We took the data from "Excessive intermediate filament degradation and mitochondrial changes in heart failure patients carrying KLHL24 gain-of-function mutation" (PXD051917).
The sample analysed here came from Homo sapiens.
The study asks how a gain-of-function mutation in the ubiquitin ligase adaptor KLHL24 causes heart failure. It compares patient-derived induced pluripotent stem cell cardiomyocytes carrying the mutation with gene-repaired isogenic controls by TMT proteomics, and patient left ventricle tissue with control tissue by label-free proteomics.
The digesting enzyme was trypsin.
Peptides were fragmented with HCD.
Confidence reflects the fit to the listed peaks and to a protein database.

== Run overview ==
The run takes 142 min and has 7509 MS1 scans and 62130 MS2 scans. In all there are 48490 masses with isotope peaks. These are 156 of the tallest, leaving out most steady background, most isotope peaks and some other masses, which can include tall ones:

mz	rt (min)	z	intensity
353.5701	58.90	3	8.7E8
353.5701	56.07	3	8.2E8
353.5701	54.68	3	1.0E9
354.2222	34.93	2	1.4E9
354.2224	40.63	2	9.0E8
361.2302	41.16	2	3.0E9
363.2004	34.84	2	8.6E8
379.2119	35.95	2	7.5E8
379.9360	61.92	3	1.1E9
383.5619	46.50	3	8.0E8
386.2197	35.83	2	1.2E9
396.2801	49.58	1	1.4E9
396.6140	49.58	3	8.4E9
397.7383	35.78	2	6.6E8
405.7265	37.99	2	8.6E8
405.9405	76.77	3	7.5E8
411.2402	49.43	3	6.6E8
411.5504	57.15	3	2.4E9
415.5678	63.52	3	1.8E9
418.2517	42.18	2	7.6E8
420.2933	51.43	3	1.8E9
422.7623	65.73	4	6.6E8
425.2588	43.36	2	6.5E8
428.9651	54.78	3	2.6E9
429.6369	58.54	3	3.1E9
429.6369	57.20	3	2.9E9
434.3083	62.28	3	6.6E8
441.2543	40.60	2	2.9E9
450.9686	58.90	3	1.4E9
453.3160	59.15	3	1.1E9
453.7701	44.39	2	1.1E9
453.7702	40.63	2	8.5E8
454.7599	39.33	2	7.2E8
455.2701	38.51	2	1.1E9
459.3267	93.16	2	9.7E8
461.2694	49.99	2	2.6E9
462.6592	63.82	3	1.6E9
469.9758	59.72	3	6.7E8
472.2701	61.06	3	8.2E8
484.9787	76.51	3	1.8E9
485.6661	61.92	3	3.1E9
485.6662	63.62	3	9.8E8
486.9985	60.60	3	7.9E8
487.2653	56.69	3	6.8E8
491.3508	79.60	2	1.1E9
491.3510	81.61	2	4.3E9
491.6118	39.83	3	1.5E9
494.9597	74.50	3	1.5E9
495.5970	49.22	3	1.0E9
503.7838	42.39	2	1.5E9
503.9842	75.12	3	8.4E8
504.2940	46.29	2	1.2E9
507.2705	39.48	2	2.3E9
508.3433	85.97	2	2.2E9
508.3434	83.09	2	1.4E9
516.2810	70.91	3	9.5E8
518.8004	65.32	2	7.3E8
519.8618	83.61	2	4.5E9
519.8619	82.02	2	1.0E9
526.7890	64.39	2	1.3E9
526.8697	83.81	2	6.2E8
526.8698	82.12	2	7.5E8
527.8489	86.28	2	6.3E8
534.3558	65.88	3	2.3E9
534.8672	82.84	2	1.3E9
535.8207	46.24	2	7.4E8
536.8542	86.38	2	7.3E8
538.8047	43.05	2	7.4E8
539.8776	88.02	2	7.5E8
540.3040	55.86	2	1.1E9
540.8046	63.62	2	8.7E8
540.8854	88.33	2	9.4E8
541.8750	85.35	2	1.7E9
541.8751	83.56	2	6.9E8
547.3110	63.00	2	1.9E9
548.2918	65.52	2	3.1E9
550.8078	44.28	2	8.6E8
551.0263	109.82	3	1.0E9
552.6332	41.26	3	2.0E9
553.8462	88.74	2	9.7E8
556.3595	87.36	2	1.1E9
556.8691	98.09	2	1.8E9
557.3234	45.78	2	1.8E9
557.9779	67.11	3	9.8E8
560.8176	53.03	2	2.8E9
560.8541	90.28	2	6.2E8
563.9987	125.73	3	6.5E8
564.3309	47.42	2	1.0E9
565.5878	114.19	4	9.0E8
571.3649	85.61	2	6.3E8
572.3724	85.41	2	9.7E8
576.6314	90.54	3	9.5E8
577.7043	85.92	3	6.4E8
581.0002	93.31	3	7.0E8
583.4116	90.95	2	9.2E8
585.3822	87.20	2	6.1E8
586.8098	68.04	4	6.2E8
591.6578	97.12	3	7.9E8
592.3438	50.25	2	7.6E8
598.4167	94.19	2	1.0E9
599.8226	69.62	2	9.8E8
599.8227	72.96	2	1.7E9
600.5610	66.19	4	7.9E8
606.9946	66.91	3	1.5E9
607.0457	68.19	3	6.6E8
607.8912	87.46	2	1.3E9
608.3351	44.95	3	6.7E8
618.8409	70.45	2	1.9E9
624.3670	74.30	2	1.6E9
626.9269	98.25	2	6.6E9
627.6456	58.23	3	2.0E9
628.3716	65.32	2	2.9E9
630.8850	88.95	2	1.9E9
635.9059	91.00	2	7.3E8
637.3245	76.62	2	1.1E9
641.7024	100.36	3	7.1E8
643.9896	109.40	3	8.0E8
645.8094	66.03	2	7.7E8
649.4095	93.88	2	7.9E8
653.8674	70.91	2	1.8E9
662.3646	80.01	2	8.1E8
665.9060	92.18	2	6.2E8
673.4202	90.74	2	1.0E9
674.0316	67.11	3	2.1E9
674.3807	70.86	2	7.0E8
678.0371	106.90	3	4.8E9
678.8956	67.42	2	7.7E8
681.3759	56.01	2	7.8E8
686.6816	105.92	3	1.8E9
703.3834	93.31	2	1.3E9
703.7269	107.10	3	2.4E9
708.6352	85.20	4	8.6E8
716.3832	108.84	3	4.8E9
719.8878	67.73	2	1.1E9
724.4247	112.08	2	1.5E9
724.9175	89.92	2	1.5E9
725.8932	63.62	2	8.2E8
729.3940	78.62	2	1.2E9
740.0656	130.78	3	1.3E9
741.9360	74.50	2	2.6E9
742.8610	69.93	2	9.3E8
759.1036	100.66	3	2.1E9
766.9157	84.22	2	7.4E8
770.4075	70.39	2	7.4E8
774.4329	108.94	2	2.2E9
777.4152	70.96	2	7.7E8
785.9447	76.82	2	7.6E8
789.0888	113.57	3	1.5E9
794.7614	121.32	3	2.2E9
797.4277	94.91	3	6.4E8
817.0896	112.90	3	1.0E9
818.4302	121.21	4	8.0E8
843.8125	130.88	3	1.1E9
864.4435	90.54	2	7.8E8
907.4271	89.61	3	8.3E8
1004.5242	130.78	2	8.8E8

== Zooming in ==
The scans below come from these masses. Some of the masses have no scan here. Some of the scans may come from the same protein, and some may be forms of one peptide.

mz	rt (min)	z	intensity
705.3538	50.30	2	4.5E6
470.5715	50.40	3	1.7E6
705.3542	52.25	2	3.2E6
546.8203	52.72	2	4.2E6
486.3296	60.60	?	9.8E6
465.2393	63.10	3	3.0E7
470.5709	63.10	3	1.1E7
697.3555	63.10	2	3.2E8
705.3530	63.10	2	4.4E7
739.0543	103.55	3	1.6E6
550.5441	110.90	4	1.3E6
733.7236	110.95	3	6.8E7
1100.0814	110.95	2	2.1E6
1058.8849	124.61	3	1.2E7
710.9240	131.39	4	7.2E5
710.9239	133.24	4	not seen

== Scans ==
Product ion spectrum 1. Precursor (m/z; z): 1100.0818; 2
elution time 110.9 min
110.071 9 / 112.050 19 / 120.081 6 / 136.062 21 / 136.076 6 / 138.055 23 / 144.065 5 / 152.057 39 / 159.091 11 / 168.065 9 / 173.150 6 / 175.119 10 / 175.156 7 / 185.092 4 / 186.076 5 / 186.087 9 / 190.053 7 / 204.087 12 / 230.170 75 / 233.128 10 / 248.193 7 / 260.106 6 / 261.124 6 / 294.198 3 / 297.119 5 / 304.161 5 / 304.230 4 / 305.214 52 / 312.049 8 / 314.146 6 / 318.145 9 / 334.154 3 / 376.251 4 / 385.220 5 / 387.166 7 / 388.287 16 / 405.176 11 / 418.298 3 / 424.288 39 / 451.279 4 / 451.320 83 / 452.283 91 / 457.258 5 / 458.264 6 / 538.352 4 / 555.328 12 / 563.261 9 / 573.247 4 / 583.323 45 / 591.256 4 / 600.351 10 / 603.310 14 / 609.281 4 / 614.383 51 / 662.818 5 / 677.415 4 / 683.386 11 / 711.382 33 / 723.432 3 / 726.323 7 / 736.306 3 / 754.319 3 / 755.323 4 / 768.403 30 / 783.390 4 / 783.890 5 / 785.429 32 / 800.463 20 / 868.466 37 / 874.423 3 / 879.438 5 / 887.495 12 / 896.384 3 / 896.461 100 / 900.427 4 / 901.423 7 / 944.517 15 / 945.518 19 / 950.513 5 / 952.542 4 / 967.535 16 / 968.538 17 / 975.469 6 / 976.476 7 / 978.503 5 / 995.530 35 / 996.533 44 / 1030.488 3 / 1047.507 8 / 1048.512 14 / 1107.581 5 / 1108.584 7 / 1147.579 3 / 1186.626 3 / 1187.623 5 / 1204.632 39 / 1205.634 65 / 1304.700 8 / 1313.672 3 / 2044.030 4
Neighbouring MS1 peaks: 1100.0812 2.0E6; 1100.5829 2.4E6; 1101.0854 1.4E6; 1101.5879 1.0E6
Fragment matches:
* 896.461 = b5
* 452.283 = b1
* 451.320 = y1
* 305.214 = tag ion
* 614.383 = y2
* 583.323 = b2
* 996.533 = b6 iso1
* 1204.632 = y7
* 424.288 = a1
* 868.466 = a5
* 995.530 = b6
* 711.382 = b3
* 768.403 = b4
* 800.463 = y3
* 968.538 = a6 iso1
* 967.535 = a6
* 944.517 = y5
* 887.495 = y4
* 555.328 = a2
* 159.091 = Imm-W
* 683.386 = a3
* 405.176 = int PYGS
* 233.128 = int PY-CO
* 318.145 = int PYG
* 186.087 = int QG
* 1108.584 = y6 iso1
* 120.081 = Imm-F
* 261.124 = int PY
* 136.076 = Imm-Y
* 260.106 = int MQ
* 314.146 = int QGQ
* 1107.581 = y6
* 879.438 = b5-NH3
* 978.503 = b6-NH3
* 1187.623 = y7-H2O iso1
* 591.256 = int PYGSW
* 1186.626 = y7-H2O
* 754.319 = int PYGSWY
Candidate: [TMTpro]-FMQGQVPYGSWYK[TMTpro] - 99%
Source protein: Sulfotransferase 1E1 (SULT1E1, P49888)

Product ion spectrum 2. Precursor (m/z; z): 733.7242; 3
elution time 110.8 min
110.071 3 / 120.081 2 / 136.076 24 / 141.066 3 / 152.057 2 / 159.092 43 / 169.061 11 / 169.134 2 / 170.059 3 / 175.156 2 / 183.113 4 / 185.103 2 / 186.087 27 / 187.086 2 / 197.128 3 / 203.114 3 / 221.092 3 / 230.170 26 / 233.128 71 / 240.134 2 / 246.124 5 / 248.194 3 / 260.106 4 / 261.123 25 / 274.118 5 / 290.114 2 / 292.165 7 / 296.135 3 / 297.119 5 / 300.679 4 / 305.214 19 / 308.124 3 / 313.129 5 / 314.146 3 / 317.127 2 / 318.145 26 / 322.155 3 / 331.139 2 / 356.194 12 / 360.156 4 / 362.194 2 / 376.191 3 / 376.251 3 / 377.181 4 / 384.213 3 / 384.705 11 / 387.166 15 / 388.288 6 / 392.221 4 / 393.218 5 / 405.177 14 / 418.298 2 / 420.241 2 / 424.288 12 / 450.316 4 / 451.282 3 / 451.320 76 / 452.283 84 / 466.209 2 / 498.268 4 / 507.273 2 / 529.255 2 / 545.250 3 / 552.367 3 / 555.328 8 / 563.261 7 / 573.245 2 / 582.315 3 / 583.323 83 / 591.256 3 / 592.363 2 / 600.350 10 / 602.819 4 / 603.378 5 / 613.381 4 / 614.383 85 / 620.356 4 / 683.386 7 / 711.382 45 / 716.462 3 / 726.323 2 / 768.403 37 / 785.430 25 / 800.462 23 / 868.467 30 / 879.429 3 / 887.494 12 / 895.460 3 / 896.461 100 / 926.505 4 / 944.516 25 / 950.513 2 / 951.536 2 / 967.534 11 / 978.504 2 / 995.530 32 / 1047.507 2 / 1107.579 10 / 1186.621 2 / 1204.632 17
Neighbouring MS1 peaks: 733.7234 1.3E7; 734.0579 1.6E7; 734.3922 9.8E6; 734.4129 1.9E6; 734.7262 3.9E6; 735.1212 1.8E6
Same neutral mass as scan 1, in a different charge state and at about the same time. The peaks in common include that scan's b6, y1, y2, y3, y4, y5, y6 and y7.
Fragment matches:
* 896.461 = b5
* 614.383 = y2
* 452.283 = b1
* 583.323 = b2
* 451.320 = y1
* 233.128 = int PY-CO
* 711.382 = b3
* 159.092 = Imm-W
* 768.403 = b4
* 995.530 = b6
* 868.467 = a5
* 186.087 = int QG
* 318.145 = int PYG
* 944.516 = y5
* 261.123 = int PY
* 136.076 = Imm-Y
* 800.462 = y3
* 305.214 = tag ion
* 1204.632 = y7
* 405.177 = int PYGS
* 424.288 = a1
* 887.494 = y4
* 967.534 = a6
* 1107.579 = y6
* 555.328 = a2
* 683.386 = a3
* 246.124 = int SW-CO
* 274.118 = int SW
* 313.129 = int GSW-H2O
* 392.221 = y3-NH3^2
* 260.106 = int MQ
* 602.819 = y7^2
* 926.505 = y5-H2O
* 314.146 = int QGQ
* 308.124 = int YGS
* 591.256 = int PYGSW
* 879.429 = b5-NH3
* 197.128 = int VP
* 221.092 = int YG
* 317.127 = int MQG
* 290.114 = int YGS-H2O
* 331.139 = int GSW
* 120.081 = Imm-F
* 978.504 = b6-NH3
* 169.134 = int VP-CO
* 1186.621 = y7-H2O
Candidate: [TMTpro]-FMQGQVPYGSWYK[TMTpro] - 99%
Source protein: Sulfotransferase 1E1 (SULT1E1, P49888)

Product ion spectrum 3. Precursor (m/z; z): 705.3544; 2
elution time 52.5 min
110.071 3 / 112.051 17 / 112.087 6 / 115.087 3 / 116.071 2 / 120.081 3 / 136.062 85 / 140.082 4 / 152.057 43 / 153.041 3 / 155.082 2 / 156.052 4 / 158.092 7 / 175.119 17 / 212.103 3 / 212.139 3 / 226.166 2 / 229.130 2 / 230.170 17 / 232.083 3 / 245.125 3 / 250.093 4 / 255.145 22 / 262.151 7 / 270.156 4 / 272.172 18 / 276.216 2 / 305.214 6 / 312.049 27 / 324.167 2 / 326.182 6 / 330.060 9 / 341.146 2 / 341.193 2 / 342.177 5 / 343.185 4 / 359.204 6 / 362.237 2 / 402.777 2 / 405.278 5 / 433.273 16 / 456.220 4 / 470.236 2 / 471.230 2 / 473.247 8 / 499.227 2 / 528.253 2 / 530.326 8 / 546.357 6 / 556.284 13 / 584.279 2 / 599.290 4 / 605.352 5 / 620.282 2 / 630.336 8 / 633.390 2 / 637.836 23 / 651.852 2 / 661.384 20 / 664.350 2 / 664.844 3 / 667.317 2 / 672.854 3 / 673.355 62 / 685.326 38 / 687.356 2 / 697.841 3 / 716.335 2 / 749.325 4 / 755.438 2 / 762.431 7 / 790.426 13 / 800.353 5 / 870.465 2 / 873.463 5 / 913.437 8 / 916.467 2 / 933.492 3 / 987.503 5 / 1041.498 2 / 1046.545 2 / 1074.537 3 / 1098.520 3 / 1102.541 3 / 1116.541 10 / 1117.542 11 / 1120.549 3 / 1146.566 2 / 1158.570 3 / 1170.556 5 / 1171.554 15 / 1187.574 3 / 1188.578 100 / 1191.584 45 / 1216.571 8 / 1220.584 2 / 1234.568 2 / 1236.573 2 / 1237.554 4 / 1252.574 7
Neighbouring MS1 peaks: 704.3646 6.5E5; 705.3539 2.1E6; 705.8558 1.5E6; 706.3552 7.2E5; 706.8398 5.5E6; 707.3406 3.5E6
Fragment matches:
* 673.355 = parent-CH4SO^2
* 685.326 = y6-CH4SO
* 255.145 = y2-NH3
* 661.384 = b3
* 272.172 = y2
* 175.119 = y1
* 433.273 = b1
* 556.284 = y5-CH4SO
* 790.426 = b4
* 913.437 = y8-CH4SO
* 473.247 = y4
* 762.431 = a4
* 158.092 = y1-NH3
* 546.357 = b2
* 305.214 = tag ion
* 359.204 = y3
* 112.087 = Imm-R-NH3
* 873.463 = b5-CH4SO
* 800.353 = y7-CH4SO
* 342.177 = y3-NH3
* 405.278 = a1
* 987.503 = b6-CH4SO
* 749.325 = y6
* 456.220 = y4-NH3
* 1074.537 = b7-CH4SO
* 633.390 = a3
* 341.193 = y3-H2O
* 620.282 = y5
Candidate: [TMTpro]-QLDEM[Oxidation]NSPR - 99%
Source protein: Sulfotransferase 1E1 (SULT1E1, P49888)

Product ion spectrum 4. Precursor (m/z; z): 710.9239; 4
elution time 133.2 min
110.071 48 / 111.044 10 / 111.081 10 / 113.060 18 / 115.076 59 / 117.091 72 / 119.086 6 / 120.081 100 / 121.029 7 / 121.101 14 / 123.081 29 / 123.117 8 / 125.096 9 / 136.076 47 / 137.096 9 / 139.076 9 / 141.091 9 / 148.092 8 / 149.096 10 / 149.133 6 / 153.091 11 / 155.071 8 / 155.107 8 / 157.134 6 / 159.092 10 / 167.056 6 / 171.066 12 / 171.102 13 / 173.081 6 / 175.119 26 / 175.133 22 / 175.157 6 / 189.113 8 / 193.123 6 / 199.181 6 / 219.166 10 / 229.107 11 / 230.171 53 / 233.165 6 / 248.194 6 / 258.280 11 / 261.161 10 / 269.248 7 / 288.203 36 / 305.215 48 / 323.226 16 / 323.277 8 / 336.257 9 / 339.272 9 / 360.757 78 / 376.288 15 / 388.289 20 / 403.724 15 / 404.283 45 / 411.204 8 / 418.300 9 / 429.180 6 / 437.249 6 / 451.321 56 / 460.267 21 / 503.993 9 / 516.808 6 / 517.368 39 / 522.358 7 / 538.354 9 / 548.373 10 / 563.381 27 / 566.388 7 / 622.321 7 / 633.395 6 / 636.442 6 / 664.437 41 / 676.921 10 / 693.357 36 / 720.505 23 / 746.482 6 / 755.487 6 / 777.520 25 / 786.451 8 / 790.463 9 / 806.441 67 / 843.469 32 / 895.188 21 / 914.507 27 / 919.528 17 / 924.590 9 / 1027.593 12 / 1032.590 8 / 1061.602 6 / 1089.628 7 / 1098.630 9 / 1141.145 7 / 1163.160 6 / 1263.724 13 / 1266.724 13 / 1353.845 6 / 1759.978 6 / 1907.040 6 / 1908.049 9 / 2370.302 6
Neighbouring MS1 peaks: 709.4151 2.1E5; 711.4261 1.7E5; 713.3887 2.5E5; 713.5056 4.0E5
Fragment matches:
* 120.081 = Imm-F
* 360.757 = y3^2
* 451.321 = y1
* 305.215 = tag ion
* 136.076 = Imm-Y
* 404.283 = b1
* 664.437 = b3
* 517.368 = b2
* 777.520 = b4
* 720.505 = y3
* 376.288 = a1
* 924.590 = b5
* 790.463 = int EDLK[TMTpro]
* 503.993 = y7^3
* 1032.590 = y11^2
* 636.442 = a3
* 746.482 = y7-H2O^2
* 755.487 = y7^2
Candidate: [TMTpro]-VLFLFYEDLK[TMTpro]EDIRK[TMTpro] - 99%
Source protein: Sulfotransferase 1E1 (SULT1E1, P49888)

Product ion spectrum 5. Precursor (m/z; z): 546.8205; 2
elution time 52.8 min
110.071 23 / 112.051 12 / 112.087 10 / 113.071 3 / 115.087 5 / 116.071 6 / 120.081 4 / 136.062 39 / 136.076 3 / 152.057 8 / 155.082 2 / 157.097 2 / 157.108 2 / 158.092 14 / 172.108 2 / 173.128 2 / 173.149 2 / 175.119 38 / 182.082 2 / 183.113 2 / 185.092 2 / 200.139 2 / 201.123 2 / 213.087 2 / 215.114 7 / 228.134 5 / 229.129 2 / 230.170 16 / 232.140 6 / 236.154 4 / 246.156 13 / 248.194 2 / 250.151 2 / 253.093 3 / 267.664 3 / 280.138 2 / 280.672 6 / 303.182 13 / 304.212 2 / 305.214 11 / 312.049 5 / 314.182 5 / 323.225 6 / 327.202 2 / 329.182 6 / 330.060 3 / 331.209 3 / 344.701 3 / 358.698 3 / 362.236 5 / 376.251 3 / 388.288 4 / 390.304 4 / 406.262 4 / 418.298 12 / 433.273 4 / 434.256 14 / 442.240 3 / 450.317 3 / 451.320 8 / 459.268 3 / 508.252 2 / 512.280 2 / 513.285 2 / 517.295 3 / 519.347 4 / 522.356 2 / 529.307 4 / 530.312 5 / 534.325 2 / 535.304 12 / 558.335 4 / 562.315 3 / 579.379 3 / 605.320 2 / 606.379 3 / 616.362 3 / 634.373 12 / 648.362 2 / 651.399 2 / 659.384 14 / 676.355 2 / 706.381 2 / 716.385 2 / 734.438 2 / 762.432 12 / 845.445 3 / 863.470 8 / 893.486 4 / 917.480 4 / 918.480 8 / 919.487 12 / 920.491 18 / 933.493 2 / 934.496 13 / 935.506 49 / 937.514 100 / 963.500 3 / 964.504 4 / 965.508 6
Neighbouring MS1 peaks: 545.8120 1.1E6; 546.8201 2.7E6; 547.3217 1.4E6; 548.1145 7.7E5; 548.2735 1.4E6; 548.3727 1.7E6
Fragment matches:
* 175.119 = y1
* 659.384 = y6
* 158.092 = y1-NH3
* 434.256 = b1
* 535.304 = b2
* 634.373 = b3
* 762.432 = b4
* 305.214 = tag ion
* 112.087 = Imm-R-NH3
* 215.114 = y2-NH3
* 232.140 = y2
* 329.182 = int TVQ
* 314.182 = y3-NH3
* 406.262 = a1
* 558.335 = y5
* 459.268 = y4
* 331.209 = y3
* 442.240 = y4-NH3
* 606.379 = a3
* 517.295 = b2-H2O
* 616.362 = b3-H2O
* 157.108 = y1-H2O
* 734.438 = a4
* 327.202 = int VQV
Candidate: [TMTpro]-ETVQVGR - 99%
Source protein: Cyclin-dependent kinase inhibitor 1C (CDKN1C, P49918)

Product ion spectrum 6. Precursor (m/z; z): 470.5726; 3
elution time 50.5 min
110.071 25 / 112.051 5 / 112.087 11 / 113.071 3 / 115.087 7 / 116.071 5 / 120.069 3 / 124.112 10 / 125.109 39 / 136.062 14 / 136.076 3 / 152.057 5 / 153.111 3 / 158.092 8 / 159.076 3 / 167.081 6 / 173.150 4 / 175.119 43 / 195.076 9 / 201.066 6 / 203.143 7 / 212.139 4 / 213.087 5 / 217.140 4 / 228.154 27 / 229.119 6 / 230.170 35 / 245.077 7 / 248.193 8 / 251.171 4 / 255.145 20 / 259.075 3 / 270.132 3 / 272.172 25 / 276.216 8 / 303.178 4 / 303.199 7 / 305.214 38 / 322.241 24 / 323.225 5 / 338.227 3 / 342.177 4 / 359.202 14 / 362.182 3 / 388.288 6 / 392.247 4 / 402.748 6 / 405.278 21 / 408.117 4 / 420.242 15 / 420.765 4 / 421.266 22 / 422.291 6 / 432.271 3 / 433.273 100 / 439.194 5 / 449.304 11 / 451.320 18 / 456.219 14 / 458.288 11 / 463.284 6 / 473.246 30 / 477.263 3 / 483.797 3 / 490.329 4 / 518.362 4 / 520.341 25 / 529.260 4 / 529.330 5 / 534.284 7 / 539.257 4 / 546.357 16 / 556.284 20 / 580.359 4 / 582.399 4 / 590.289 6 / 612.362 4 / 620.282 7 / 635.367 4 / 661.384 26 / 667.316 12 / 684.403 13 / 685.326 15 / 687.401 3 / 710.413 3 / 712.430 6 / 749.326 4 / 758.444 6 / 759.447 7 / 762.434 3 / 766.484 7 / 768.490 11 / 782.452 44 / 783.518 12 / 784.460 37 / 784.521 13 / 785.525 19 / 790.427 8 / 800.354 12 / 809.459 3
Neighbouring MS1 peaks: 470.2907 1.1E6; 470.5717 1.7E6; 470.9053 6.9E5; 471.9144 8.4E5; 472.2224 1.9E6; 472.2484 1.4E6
Same neutral mass as scan 3, in a different charge state, but 2 min earlier. Recurring here: scan 3's b3, b4, y1, y2, y3, y4, y5 and y6.
Fragment matches:
* 433.273 = b1
* 175.119 = y1
* 305.214 = tag ion
* 473.246 = y4
* 661.384 = b3
* 272.172 = y2
* 405.278 = a1
* 255.145 = y2-NH3
* 556.284 = y5-CH4SO
* 546.357 = b2
* 685.326 = y6-CH4SO
* 359.202 = y3
* 456.219 = y4-NH3
* 800.354 = y7-CH4SO
* 112.087 = Imm-R-NH3
* 158.092 = y1-NH3
* 790.427 = b4
* 620.282 = y5
* 529.330 = b2-NH3
* 518.362 = a2
* 342.177 = y3-NH3
* 749.326 = y6
* 762.434 = a4
Candidate: [TMTpro]-QLDEM[Oxidation]NSPR - 99%
Source protein: Sulfotransferase 1E1 (SULT1E1, P49888)

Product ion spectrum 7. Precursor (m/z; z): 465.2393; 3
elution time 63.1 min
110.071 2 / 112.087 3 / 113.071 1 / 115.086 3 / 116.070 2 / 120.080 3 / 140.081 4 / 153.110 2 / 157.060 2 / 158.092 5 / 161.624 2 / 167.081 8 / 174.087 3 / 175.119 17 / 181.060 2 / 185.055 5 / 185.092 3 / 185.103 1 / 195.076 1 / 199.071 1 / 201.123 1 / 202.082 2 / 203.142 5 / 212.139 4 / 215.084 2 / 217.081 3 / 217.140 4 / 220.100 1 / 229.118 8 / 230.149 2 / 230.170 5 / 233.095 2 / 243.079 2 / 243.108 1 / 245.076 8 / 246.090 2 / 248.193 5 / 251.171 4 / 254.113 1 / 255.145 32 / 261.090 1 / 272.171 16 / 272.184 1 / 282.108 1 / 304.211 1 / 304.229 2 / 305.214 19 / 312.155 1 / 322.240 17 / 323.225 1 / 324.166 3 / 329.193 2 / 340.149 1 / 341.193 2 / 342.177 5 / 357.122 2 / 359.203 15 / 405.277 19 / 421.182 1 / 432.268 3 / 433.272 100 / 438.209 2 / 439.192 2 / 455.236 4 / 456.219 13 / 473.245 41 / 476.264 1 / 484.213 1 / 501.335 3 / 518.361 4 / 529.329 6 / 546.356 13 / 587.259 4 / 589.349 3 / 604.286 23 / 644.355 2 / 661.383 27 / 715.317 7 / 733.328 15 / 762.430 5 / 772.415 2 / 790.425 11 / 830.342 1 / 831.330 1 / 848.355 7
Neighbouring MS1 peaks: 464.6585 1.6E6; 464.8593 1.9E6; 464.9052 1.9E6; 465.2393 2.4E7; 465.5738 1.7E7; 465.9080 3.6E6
Relative to scan 3, the neutral mass is about 16.00 Da lighter. The peaks in common include scan 3's b1, b2, b3, b4, y1, y2, y3 and y4. Moved by the same mass: scan 3's y5 to 604.286, y6 to 733.328.
Fragment matches:
* 433.272 = b1
* 473.245 = y4
* 255.145 = y2-NH3
* 661.383 = b3
* 604.286 = y5
* 305.214 = tag ion
* 405.277 = a1
* 175.119 = y1
* 272.171 = y2
* 359.203 = y3
* 733.328 = y6
* 546.356 = b2
* 456.219 = y4-NH3
* 790.425 = b4
* 245.076 = int DE
* 167.081 = int SP-H2O
* 229.118 = int LD
* 715.317 = y6-H2O
* 848.355 = y7
* 529.329 = b2-NH3
* 158.092 = y1-NH3
* 342.177 = y3-NH3
* 762.430 = a4
* 518.361 = a2
* 455.236 = y4-H2O
* 587.259 = y5-NH3
* 112.087 = Imm-R-NH3
* 217.081 = int DE-CO
* 185.092 = int SP
* 174.087 = int NS-CO
* 246.090 = int MN
* 644.355 = b3-NH3
* 233.095 = int EM-CO
* 243.079 = int EM-H2O
* 202.082 = int NS
* 772.415 = b4-H2O
* 341.193 = y3-H2O
* 831.330 = y7-NH3
* 201.123 = int LD-CO
* 830.342 = y7-H2O
* 261.090 = int EM
Candidate: [TMTpro]-QLDEMNSPR - 99%
Source protein: Sulfotransferase 1E1 (SULT1E1, P49888)

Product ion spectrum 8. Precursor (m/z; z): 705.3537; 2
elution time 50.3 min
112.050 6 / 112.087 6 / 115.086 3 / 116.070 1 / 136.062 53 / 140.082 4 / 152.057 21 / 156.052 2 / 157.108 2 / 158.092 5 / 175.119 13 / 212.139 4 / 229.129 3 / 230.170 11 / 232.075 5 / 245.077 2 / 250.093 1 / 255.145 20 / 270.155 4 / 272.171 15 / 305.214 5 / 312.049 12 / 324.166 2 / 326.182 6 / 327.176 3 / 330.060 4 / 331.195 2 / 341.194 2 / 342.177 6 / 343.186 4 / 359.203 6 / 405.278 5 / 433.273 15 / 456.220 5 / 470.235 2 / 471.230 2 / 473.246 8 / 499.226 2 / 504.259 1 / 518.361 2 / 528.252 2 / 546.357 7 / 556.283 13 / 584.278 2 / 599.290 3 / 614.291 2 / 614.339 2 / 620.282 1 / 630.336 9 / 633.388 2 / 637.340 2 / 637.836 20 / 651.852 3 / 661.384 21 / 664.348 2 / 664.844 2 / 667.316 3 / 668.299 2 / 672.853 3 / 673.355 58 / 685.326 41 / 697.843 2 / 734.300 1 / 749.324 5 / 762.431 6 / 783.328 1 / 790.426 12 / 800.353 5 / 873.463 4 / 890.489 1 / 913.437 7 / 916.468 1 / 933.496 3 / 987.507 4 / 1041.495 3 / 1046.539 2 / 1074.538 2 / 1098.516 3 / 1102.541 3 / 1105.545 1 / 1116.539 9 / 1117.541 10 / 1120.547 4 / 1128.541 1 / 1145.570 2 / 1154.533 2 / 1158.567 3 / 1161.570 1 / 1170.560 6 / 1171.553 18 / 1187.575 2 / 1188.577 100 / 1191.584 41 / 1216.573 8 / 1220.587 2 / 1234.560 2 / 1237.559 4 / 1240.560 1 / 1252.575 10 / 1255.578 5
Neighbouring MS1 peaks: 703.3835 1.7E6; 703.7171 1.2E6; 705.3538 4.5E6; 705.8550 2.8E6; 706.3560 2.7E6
The same precursor as scan 3, but 2 min earlier. Recurring here: scan 3's b3, b4, y1, y2, y3, y4, y5 and y6.
Fragment matches:
* 673.355 = parent-CH4SO^2
* 685.326 = y6-CH4SO
* 661.384 = b3
* 255.145 = y2-NH3
* 433.273 = b1
* 272.171 = y2
* 556.283 = y5-CH4SO
* 175.119 = y1
* 790.426 = b4
* 473.246 = y4
* 913.437 = y8-CH4SO
* 546.357 = b2
* 762.431 = a4
* 342.177 = y3-NH3
* 112.087 = Imm-R-NH3
* 359.203 = y3
* 158.092 = y1-NH3
* 749.324 = y6
* 305.214 = tag ion
* 800.353 = y7-CH4SO
* 456.220 = y4-NH3
* 405.278 = a1
* 987.507 = b6-CH4SO
* 873.463 = b5-CH4SO
* 1074.538 = b7-CH4SO
* 633.388 = a3
* 518.361 = a2
* 341.194 = y3-H2O
* 157.108 = y1-H2O
* 620.282 = y5
Candidate: [TMTpro]-QLDEM[Oxidation]NSPR - 99%
Source protein: Sulfotransferase 1E1 (SULT1E1, P49888)

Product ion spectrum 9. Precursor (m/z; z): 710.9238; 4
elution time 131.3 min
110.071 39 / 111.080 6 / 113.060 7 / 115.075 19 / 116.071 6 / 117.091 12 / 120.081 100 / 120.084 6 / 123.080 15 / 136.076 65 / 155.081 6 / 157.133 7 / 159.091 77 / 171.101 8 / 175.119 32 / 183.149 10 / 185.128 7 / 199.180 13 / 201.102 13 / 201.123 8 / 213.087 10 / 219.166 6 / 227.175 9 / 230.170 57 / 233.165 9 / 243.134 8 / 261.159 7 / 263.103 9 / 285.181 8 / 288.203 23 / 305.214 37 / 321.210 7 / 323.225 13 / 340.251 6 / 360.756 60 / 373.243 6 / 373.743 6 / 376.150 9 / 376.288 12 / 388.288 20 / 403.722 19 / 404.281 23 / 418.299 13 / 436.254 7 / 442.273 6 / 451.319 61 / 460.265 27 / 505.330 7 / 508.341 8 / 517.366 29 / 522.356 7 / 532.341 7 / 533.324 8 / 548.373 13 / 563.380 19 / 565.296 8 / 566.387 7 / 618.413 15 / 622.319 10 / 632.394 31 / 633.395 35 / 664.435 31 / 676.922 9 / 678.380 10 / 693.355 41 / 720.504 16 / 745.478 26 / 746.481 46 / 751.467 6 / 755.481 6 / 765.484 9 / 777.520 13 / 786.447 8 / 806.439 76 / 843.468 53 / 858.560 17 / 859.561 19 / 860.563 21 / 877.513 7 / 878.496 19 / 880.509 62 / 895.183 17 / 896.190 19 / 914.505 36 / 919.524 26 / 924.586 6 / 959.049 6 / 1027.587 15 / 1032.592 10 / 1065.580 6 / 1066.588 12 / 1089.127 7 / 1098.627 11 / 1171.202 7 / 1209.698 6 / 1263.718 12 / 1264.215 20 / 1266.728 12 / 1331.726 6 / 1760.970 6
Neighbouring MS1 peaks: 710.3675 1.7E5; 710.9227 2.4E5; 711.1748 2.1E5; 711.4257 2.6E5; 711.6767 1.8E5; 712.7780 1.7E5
Same precursor as scan 4, but 2 min earlier. The peaks in common include that scan's b3, b4, b5, y1, y3, y3^2, y7^2 and y11^2.
Fragment matches:
* 120.081 = Imm-F
* 136.076 = Imm-Y
* 451.319 = y1
* 360.756 = y3^2
* 746.481 = y7-H2O^2
* 305.214 = tag ion
* 664.435 = b3
* 517.366 = b2
* 404.281 = b1
* 720.504 = y3
* 777.520 = b4
* 376.288 = a1
* 1032.592 = y11^2
* 877.513 = y9^2
* 1089.127 = y12^2
* 959.049 = y10^2
* 755.481 = y7^2
* 924.586 = b5
* 1331.726 = b8
Candidate: [TMTpro]-VLFLFYEDLK[TMTpro]EDIRK[TMTpro] - 99%
Source protein: Sulfotransferase 1E1 (SULT1E1, P49888)
Probably mixed in: [TMTpro]-MADAIILAIAGGQELLAR, charge 3, m/z 710.75; its peaks: y1 175.119, b3 622.319, b4 693.355, y7 786.447, b5 806.439, y8 843.468, y9 914.505, b6 919.524, y10 1027.587, y11 1098.627

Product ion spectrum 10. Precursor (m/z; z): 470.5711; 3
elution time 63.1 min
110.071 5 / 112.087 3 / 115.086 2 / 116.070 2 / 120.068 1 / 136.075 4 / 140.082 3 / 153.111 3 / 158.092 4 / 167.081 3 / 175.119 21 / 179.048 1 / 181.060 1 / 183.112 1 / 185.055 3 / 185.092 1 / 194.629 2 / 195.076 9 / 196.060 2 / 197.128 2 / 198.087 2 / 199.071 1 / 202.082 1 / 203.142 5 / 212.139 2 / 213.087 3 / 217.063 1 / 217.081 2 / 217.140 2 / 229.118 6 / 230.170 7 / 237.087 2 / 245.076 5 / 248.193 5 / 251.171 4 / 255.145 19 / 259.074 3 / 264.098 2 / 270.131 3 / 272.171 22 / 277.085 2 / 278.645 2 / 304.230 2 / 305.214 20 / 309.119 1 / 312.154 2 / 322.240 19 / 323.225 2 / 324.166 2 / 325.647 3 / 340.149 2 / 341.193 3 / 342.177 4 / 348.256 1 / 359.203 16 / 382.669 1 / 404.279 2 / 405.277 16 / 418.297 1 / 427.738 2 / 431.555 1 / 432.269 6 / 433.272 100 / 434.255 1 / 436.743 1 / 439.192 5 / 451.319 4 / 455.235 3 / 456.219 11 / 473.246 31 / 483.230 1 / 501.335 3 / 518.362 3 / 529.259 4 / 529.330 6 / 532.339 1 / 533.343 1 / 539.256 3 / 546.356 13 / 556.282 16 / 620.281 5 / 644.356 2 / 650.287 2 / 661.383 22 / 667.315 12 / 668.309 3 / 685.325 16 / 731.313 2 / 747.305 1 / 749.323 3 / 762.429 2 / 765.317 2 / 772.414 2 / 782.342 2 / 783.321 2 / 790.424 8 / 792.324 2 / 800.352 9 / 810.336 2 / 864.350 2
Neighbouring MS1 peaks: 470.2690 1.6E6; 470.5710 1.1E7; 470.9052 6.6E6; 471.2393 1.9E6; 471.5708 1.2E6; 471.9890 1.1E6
Same neutral mass as scan 8, at another charge, but 13 min later. Recurring here: scan 8's b3, b4, y1, y2, y3, y4, y5 and y6.
Fragment matches:
* 433.272 = b1
* 473.246 = y4
* 661.383 = b3
* 272.171 = y2
* 175.119 = y1
* 305.214 = tag ion
* 255.145 = y2-NH3
* 556.282 = y5-CH4SO
* 405.277 = a1
* 685.325 = y6-CH4SO
* 359.203 = y3
* 546.356 = b2
* 456.219 = y4-NH3
* 800.352 = y7-CH4SO
* 790.424 = b4
* 229.118 = int LD
* 529.330 = b2-NH3
* 620.281 = y5
* 245.076 = int DE
* 158.092 = y1-NH3
* 342.177 = y3-NH3
* 167.081 = int SP-H2O
* 518.362 = a2
* 259.074 = int EM[Oxidation]-H2O
* 749.323 = y6
* 112.087 = Imm-R-NH3
* 455.235 = y4-H2O
* 341.193 = y3-H2O
* 731.313 = y6-H2O
* 762.429 = a4
* 644.356 = b3-NH3
* 277.085 = int EM[Oxidation]
* 864.350 = y7
* 772.414 = b4-H2O
* 217.081 = int DE-CO
* 185.092 = int SP
* 202.082 = int NS
Candidate: [TMTpro]-QLDEM[Oxidation]NSPR - 99%
Source protein: Sulfotransferase 1E1 (SULT1E1, P49888)

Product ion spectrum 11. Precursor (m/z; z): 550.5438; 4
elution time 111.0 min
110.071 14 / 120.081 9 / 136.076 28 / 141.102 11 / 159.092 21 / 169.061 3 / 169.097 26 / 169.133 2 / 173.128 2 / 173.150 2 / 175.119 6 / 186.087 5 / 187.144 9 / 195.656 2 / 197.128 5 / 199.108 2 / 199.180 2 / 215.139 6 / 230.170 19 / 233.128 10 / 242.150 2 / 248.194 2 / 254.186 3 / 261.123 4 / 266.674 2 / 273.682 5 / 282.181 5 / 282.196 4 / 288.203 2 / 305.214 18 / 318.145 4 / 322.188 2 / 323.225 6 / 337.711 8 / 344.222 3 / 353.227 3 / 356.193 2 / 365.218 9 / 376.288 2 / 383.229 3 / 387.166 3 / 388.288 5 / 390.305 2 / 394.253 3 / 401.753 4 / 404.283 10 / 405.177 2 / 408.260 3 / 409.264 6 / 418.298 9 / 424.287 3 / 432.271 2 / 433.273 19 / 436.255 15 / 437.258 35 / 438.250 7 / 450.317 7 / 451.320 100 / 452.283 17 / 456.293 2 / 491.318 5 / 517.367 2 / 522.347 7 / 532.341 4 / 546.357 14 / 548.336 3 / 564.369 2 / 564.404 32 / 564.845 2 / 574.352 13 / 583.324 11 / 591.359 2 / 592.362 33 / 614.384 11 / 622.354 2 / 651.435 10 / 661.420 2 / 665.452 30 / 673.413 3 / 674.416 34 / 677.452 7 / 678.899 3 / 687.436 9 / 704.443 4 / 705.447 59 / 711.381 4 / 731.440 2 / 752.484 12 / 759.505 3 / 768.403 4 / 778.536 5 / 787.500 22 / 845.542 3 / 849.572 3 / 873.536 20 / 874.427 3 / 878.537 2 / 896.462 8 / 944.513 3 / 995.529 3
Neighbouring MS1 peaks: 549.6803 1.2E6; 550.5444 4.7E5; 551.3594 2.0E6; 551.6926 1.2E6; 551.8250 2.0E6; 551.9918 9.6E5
Same neutral mass as scan 1, in a different charge state and at about the same time. Recurring here: scan 1's b2, b3, b4, b5, b6, y1, y2 and y5.
Fragment matches:
* 451.320 = y1
* 136.076 = Imm-Y
* 159.092 = Imm-W
* 305.214 = tag ion
* 452.283 = b1
* 583.324 = b2
* 614.384 = y2
* 120.081 = Imm-F
* 896.462 = b5
* 711.381 = b3
* 318.145 = int PYG
* 768.403 = b4
* 944.513 = y5
* 424.287 = a1
* 995.529 = b6
* 405.177 = int PYGS
Candidate: [TMTpro]-FMQGQVPYGSWYK[TMTpro] - 99%
Source protein: Sulfotransferase 1E1 (SULT1E1, P49888)
Probably mixed in: [TMTpro]-VSTLPAITLK[TMTpro], charge 3, m/z 551.03; its peaks: b2 491.318, y2 564.404, b3 592.362, y3 665.452, b4 705.447, y4 778.536, y5 849.572, b6 873.536

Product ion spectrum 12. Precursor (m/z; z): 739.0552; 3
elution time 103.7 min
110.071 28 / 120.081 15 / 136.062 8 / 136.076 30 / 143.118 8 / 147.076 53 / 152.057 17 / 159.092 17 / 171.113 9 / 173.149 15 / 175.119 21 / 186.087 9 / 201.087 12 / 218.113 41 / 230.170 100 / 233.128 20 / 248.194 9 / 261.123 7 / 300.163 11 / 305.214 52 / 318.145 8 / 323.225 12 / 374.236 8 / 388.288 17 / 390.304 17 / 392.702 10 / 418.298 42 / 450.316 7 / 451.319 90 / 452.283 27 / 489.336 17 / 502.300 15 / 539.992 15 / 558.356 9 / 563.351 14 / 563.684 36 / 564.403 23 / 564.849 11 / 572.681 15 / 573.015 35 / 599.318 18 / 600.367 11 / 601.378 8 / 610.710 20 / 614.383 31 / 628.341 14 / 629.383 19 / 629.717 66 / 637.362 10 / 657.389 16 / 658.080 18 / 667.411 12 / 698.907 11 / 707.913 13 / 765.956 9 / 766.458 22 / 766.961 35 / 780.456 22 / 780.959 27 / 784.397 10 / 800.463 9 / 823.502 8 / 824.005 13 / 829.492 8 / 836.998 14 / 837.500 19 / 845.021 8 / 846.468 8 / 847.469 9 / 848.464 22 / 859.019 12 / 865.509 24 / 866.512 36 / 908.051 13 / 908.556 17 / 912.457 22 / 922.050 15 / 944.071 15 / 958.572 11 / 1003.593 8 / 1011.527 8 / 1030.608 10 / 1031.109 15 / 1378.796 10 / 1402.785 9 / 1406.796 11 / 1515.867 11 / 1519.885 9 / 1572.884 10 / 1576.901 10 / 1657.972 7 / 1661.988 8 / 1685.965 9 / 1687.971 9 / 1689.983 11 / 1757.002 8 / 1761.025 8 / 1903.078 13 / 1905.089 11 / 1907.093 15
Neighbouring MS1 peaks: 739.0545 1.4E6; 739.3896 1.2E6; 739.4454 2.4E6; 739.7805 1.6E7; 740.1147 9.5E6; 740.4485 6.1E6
Compared with scan 2, the neutral mass is about 15.99 Da heavier. Shared peaks include scan 2's b1, y1, y2 and y3. Moved by the same mass: that scan's b2 to 599.318, b4 to 784.397, b5 to 912.457, b6 to 1011.527.
Fragment matches:
* 451.319 = y1
* 305.214 = tag ion
* 614.383 = y2
* 136.076 = Imm-Y
* 452.283 = b1
* 848.464 = b5-CH4SO
* 912.457 = b5
* 599.318 = b2
* 159.092 = Imm-W
* 120.081 = Imm-F
* 784.397 = b4
* 800.463 = y3
* 1011.527 = b6
Candidate: [TMTpro]-FM[Oxidation]QGQVPYGSWYK[TMTpro] - 99%
Source protein: Sulfotransferase 1E1 (SULT1E1, P49888)

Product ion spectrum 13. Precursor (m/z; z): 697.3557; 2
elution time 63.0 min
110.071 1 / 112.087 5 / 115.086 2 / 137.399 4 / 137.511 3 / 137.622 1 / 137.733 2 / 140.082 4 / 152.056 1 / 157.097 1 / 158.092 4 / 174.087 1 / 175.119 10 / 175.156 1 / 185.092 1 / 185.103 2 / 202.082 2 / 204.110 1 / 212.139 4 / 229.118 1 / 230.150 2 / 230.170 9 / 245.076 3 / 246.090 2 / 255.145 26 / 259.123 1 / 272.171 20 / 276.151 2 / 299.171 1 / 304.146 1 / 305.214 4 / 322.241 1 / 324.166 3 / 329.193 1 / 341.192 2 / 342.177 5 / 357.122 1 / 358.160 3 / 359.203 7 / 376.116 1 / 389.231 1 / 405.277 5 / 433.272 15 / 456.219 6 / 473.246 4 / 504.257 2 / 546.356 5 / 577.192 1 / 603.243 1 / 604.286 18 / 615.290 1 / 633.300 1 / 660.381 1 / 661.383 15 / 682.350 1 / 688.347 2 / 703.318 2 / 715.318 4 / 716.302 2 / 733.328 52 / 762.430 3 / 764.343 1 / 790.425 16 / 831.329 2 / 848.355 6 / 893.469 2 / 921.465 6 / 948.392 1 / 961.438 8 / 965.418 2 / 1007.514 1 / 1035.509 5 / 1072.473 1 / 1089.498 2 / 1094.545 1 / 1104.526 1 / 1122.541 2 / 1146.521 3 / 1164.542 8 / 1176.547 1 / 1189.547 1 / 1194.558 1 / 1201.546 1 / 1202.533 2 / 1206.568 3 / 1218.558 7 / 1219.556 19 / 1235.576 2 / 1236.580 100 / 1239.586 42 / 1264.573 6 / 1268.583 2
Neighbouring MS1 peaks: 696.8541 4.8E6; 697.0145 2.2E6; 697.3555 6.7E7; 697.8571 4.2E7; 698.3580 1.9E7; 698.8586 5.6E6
Same neutral mass as scan 7, in a different charge state and at about the same time. Shared peaks include scan 7's b4, y1, y2, y3, y4, y5, y6 and y7.
Fragment matches:
* 733.328 = y6
* 255.145 = y2-NH3
* 272.171 = y2
* 604.286 = y5
* 790.425 = b4
* 433.272 = b1
* 661.383 = b3
* 175.119 = y1
* 961.438 = y8
* 359.203 = y3
* 921.465 = b5
* 456.219 = y4-NH3
* 848.355 = y7
* 546.356 = b2
* 342.177 = y3-NH3
* 112.087 = Imm-R-NH3
* 1035.509 = b6
* 405.277 = a1
* 158.092 = y1-NH3
* 305.214 = tag ion
* 473.246 = y4
* 715.318 = y6-H2O
* 762.430 = a4
* 358.160 = y6-H2O^2
* 245.076 = int DE
* 716.302 = y6-NH3
* 831.329 = y7-NH3
* 202.082 = int NS
* 688.347 = parent-H2O^2
* 1122.541 = b7
* 246.090 = int MN
* 341.192 = y3-H2O
* 893.469 = a5
* 229.118 = int LD
* 174.087 = int NS-CO
* 1007.514 = a6
* 1094.545 = a7
* 157.097 = int SP-CO
* 1104.526 = b7-H2O
* 376.116 = int DEM
* 185.092 = int SP
Candidate: [TMTpro]-QLDEMNSPR - 99%
Source protein: Sulfotransferase 1E1 (SULT1E1, P49888)

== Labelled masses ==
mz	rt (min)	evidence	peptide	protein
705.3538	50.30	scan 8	[TMTpro]-QLDEM[Oxidation]NSPR	SULT1E1
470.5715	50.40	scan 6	[TMTpro]-QLDEM[Oxidation]NSPR	SULT1E1
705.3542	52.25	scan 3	[TMTpro]-QLDEM[Oxidation]NSPR	SULT1E1
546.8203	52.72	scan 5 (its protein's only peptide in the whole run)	[TMTpro]-ETVQVGR	CDKN1C (rests on one peptide)
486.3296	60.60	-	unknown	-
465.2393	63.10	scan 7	[TMTpro]-QLDEMNSPR	SULT1E1
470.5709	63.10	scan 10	[TMTpro]-QLDEM[Oxidation]NSPR	SULT1E1
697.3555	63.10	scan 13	[TMTpro]-QLDEMNSPR	SULT1E1
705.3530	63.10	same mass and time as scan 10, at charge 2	[TMTpro]-QLDEM[Oxidation]NSPR	SULT1E1
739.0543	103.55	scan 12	[TMTpro]-FM[Oxidation]QGQVPYGSWYK[TMTpro]	SULT1E1
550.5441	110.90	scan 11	[TMTpro]-FMQGQVPYGSWYK[TMTpro]	SULT1E1
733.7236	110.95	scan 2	[TMTpro]-FMQGQVPYGSWYK[TMTpro]	SULT1E1
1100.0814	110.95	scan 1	[TMTpro]-FMQGQVPYGSWYK[TMTpro]	SULT1E1
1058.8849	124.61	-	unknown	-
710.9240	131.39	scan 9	[TMTpro]-VLFLFYEDLK[TMTpro]EDIRK[TMTpro]	SULT1E1
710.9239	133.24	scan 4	[TMTpro]-VLFLFYEDLK[TMTpro]EDIRK[TMTpro]	SULT1E1

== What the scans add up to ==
- Scans 1, 2, 3, 4, 6, 7, 8, 9, 10, 11, 12 and 13: 3 peptides of Sulfotransferase 1E1 (SULT1E1, P49888). These scans cover residues 94-102, 161-173 and 187-201 of its 294 residues.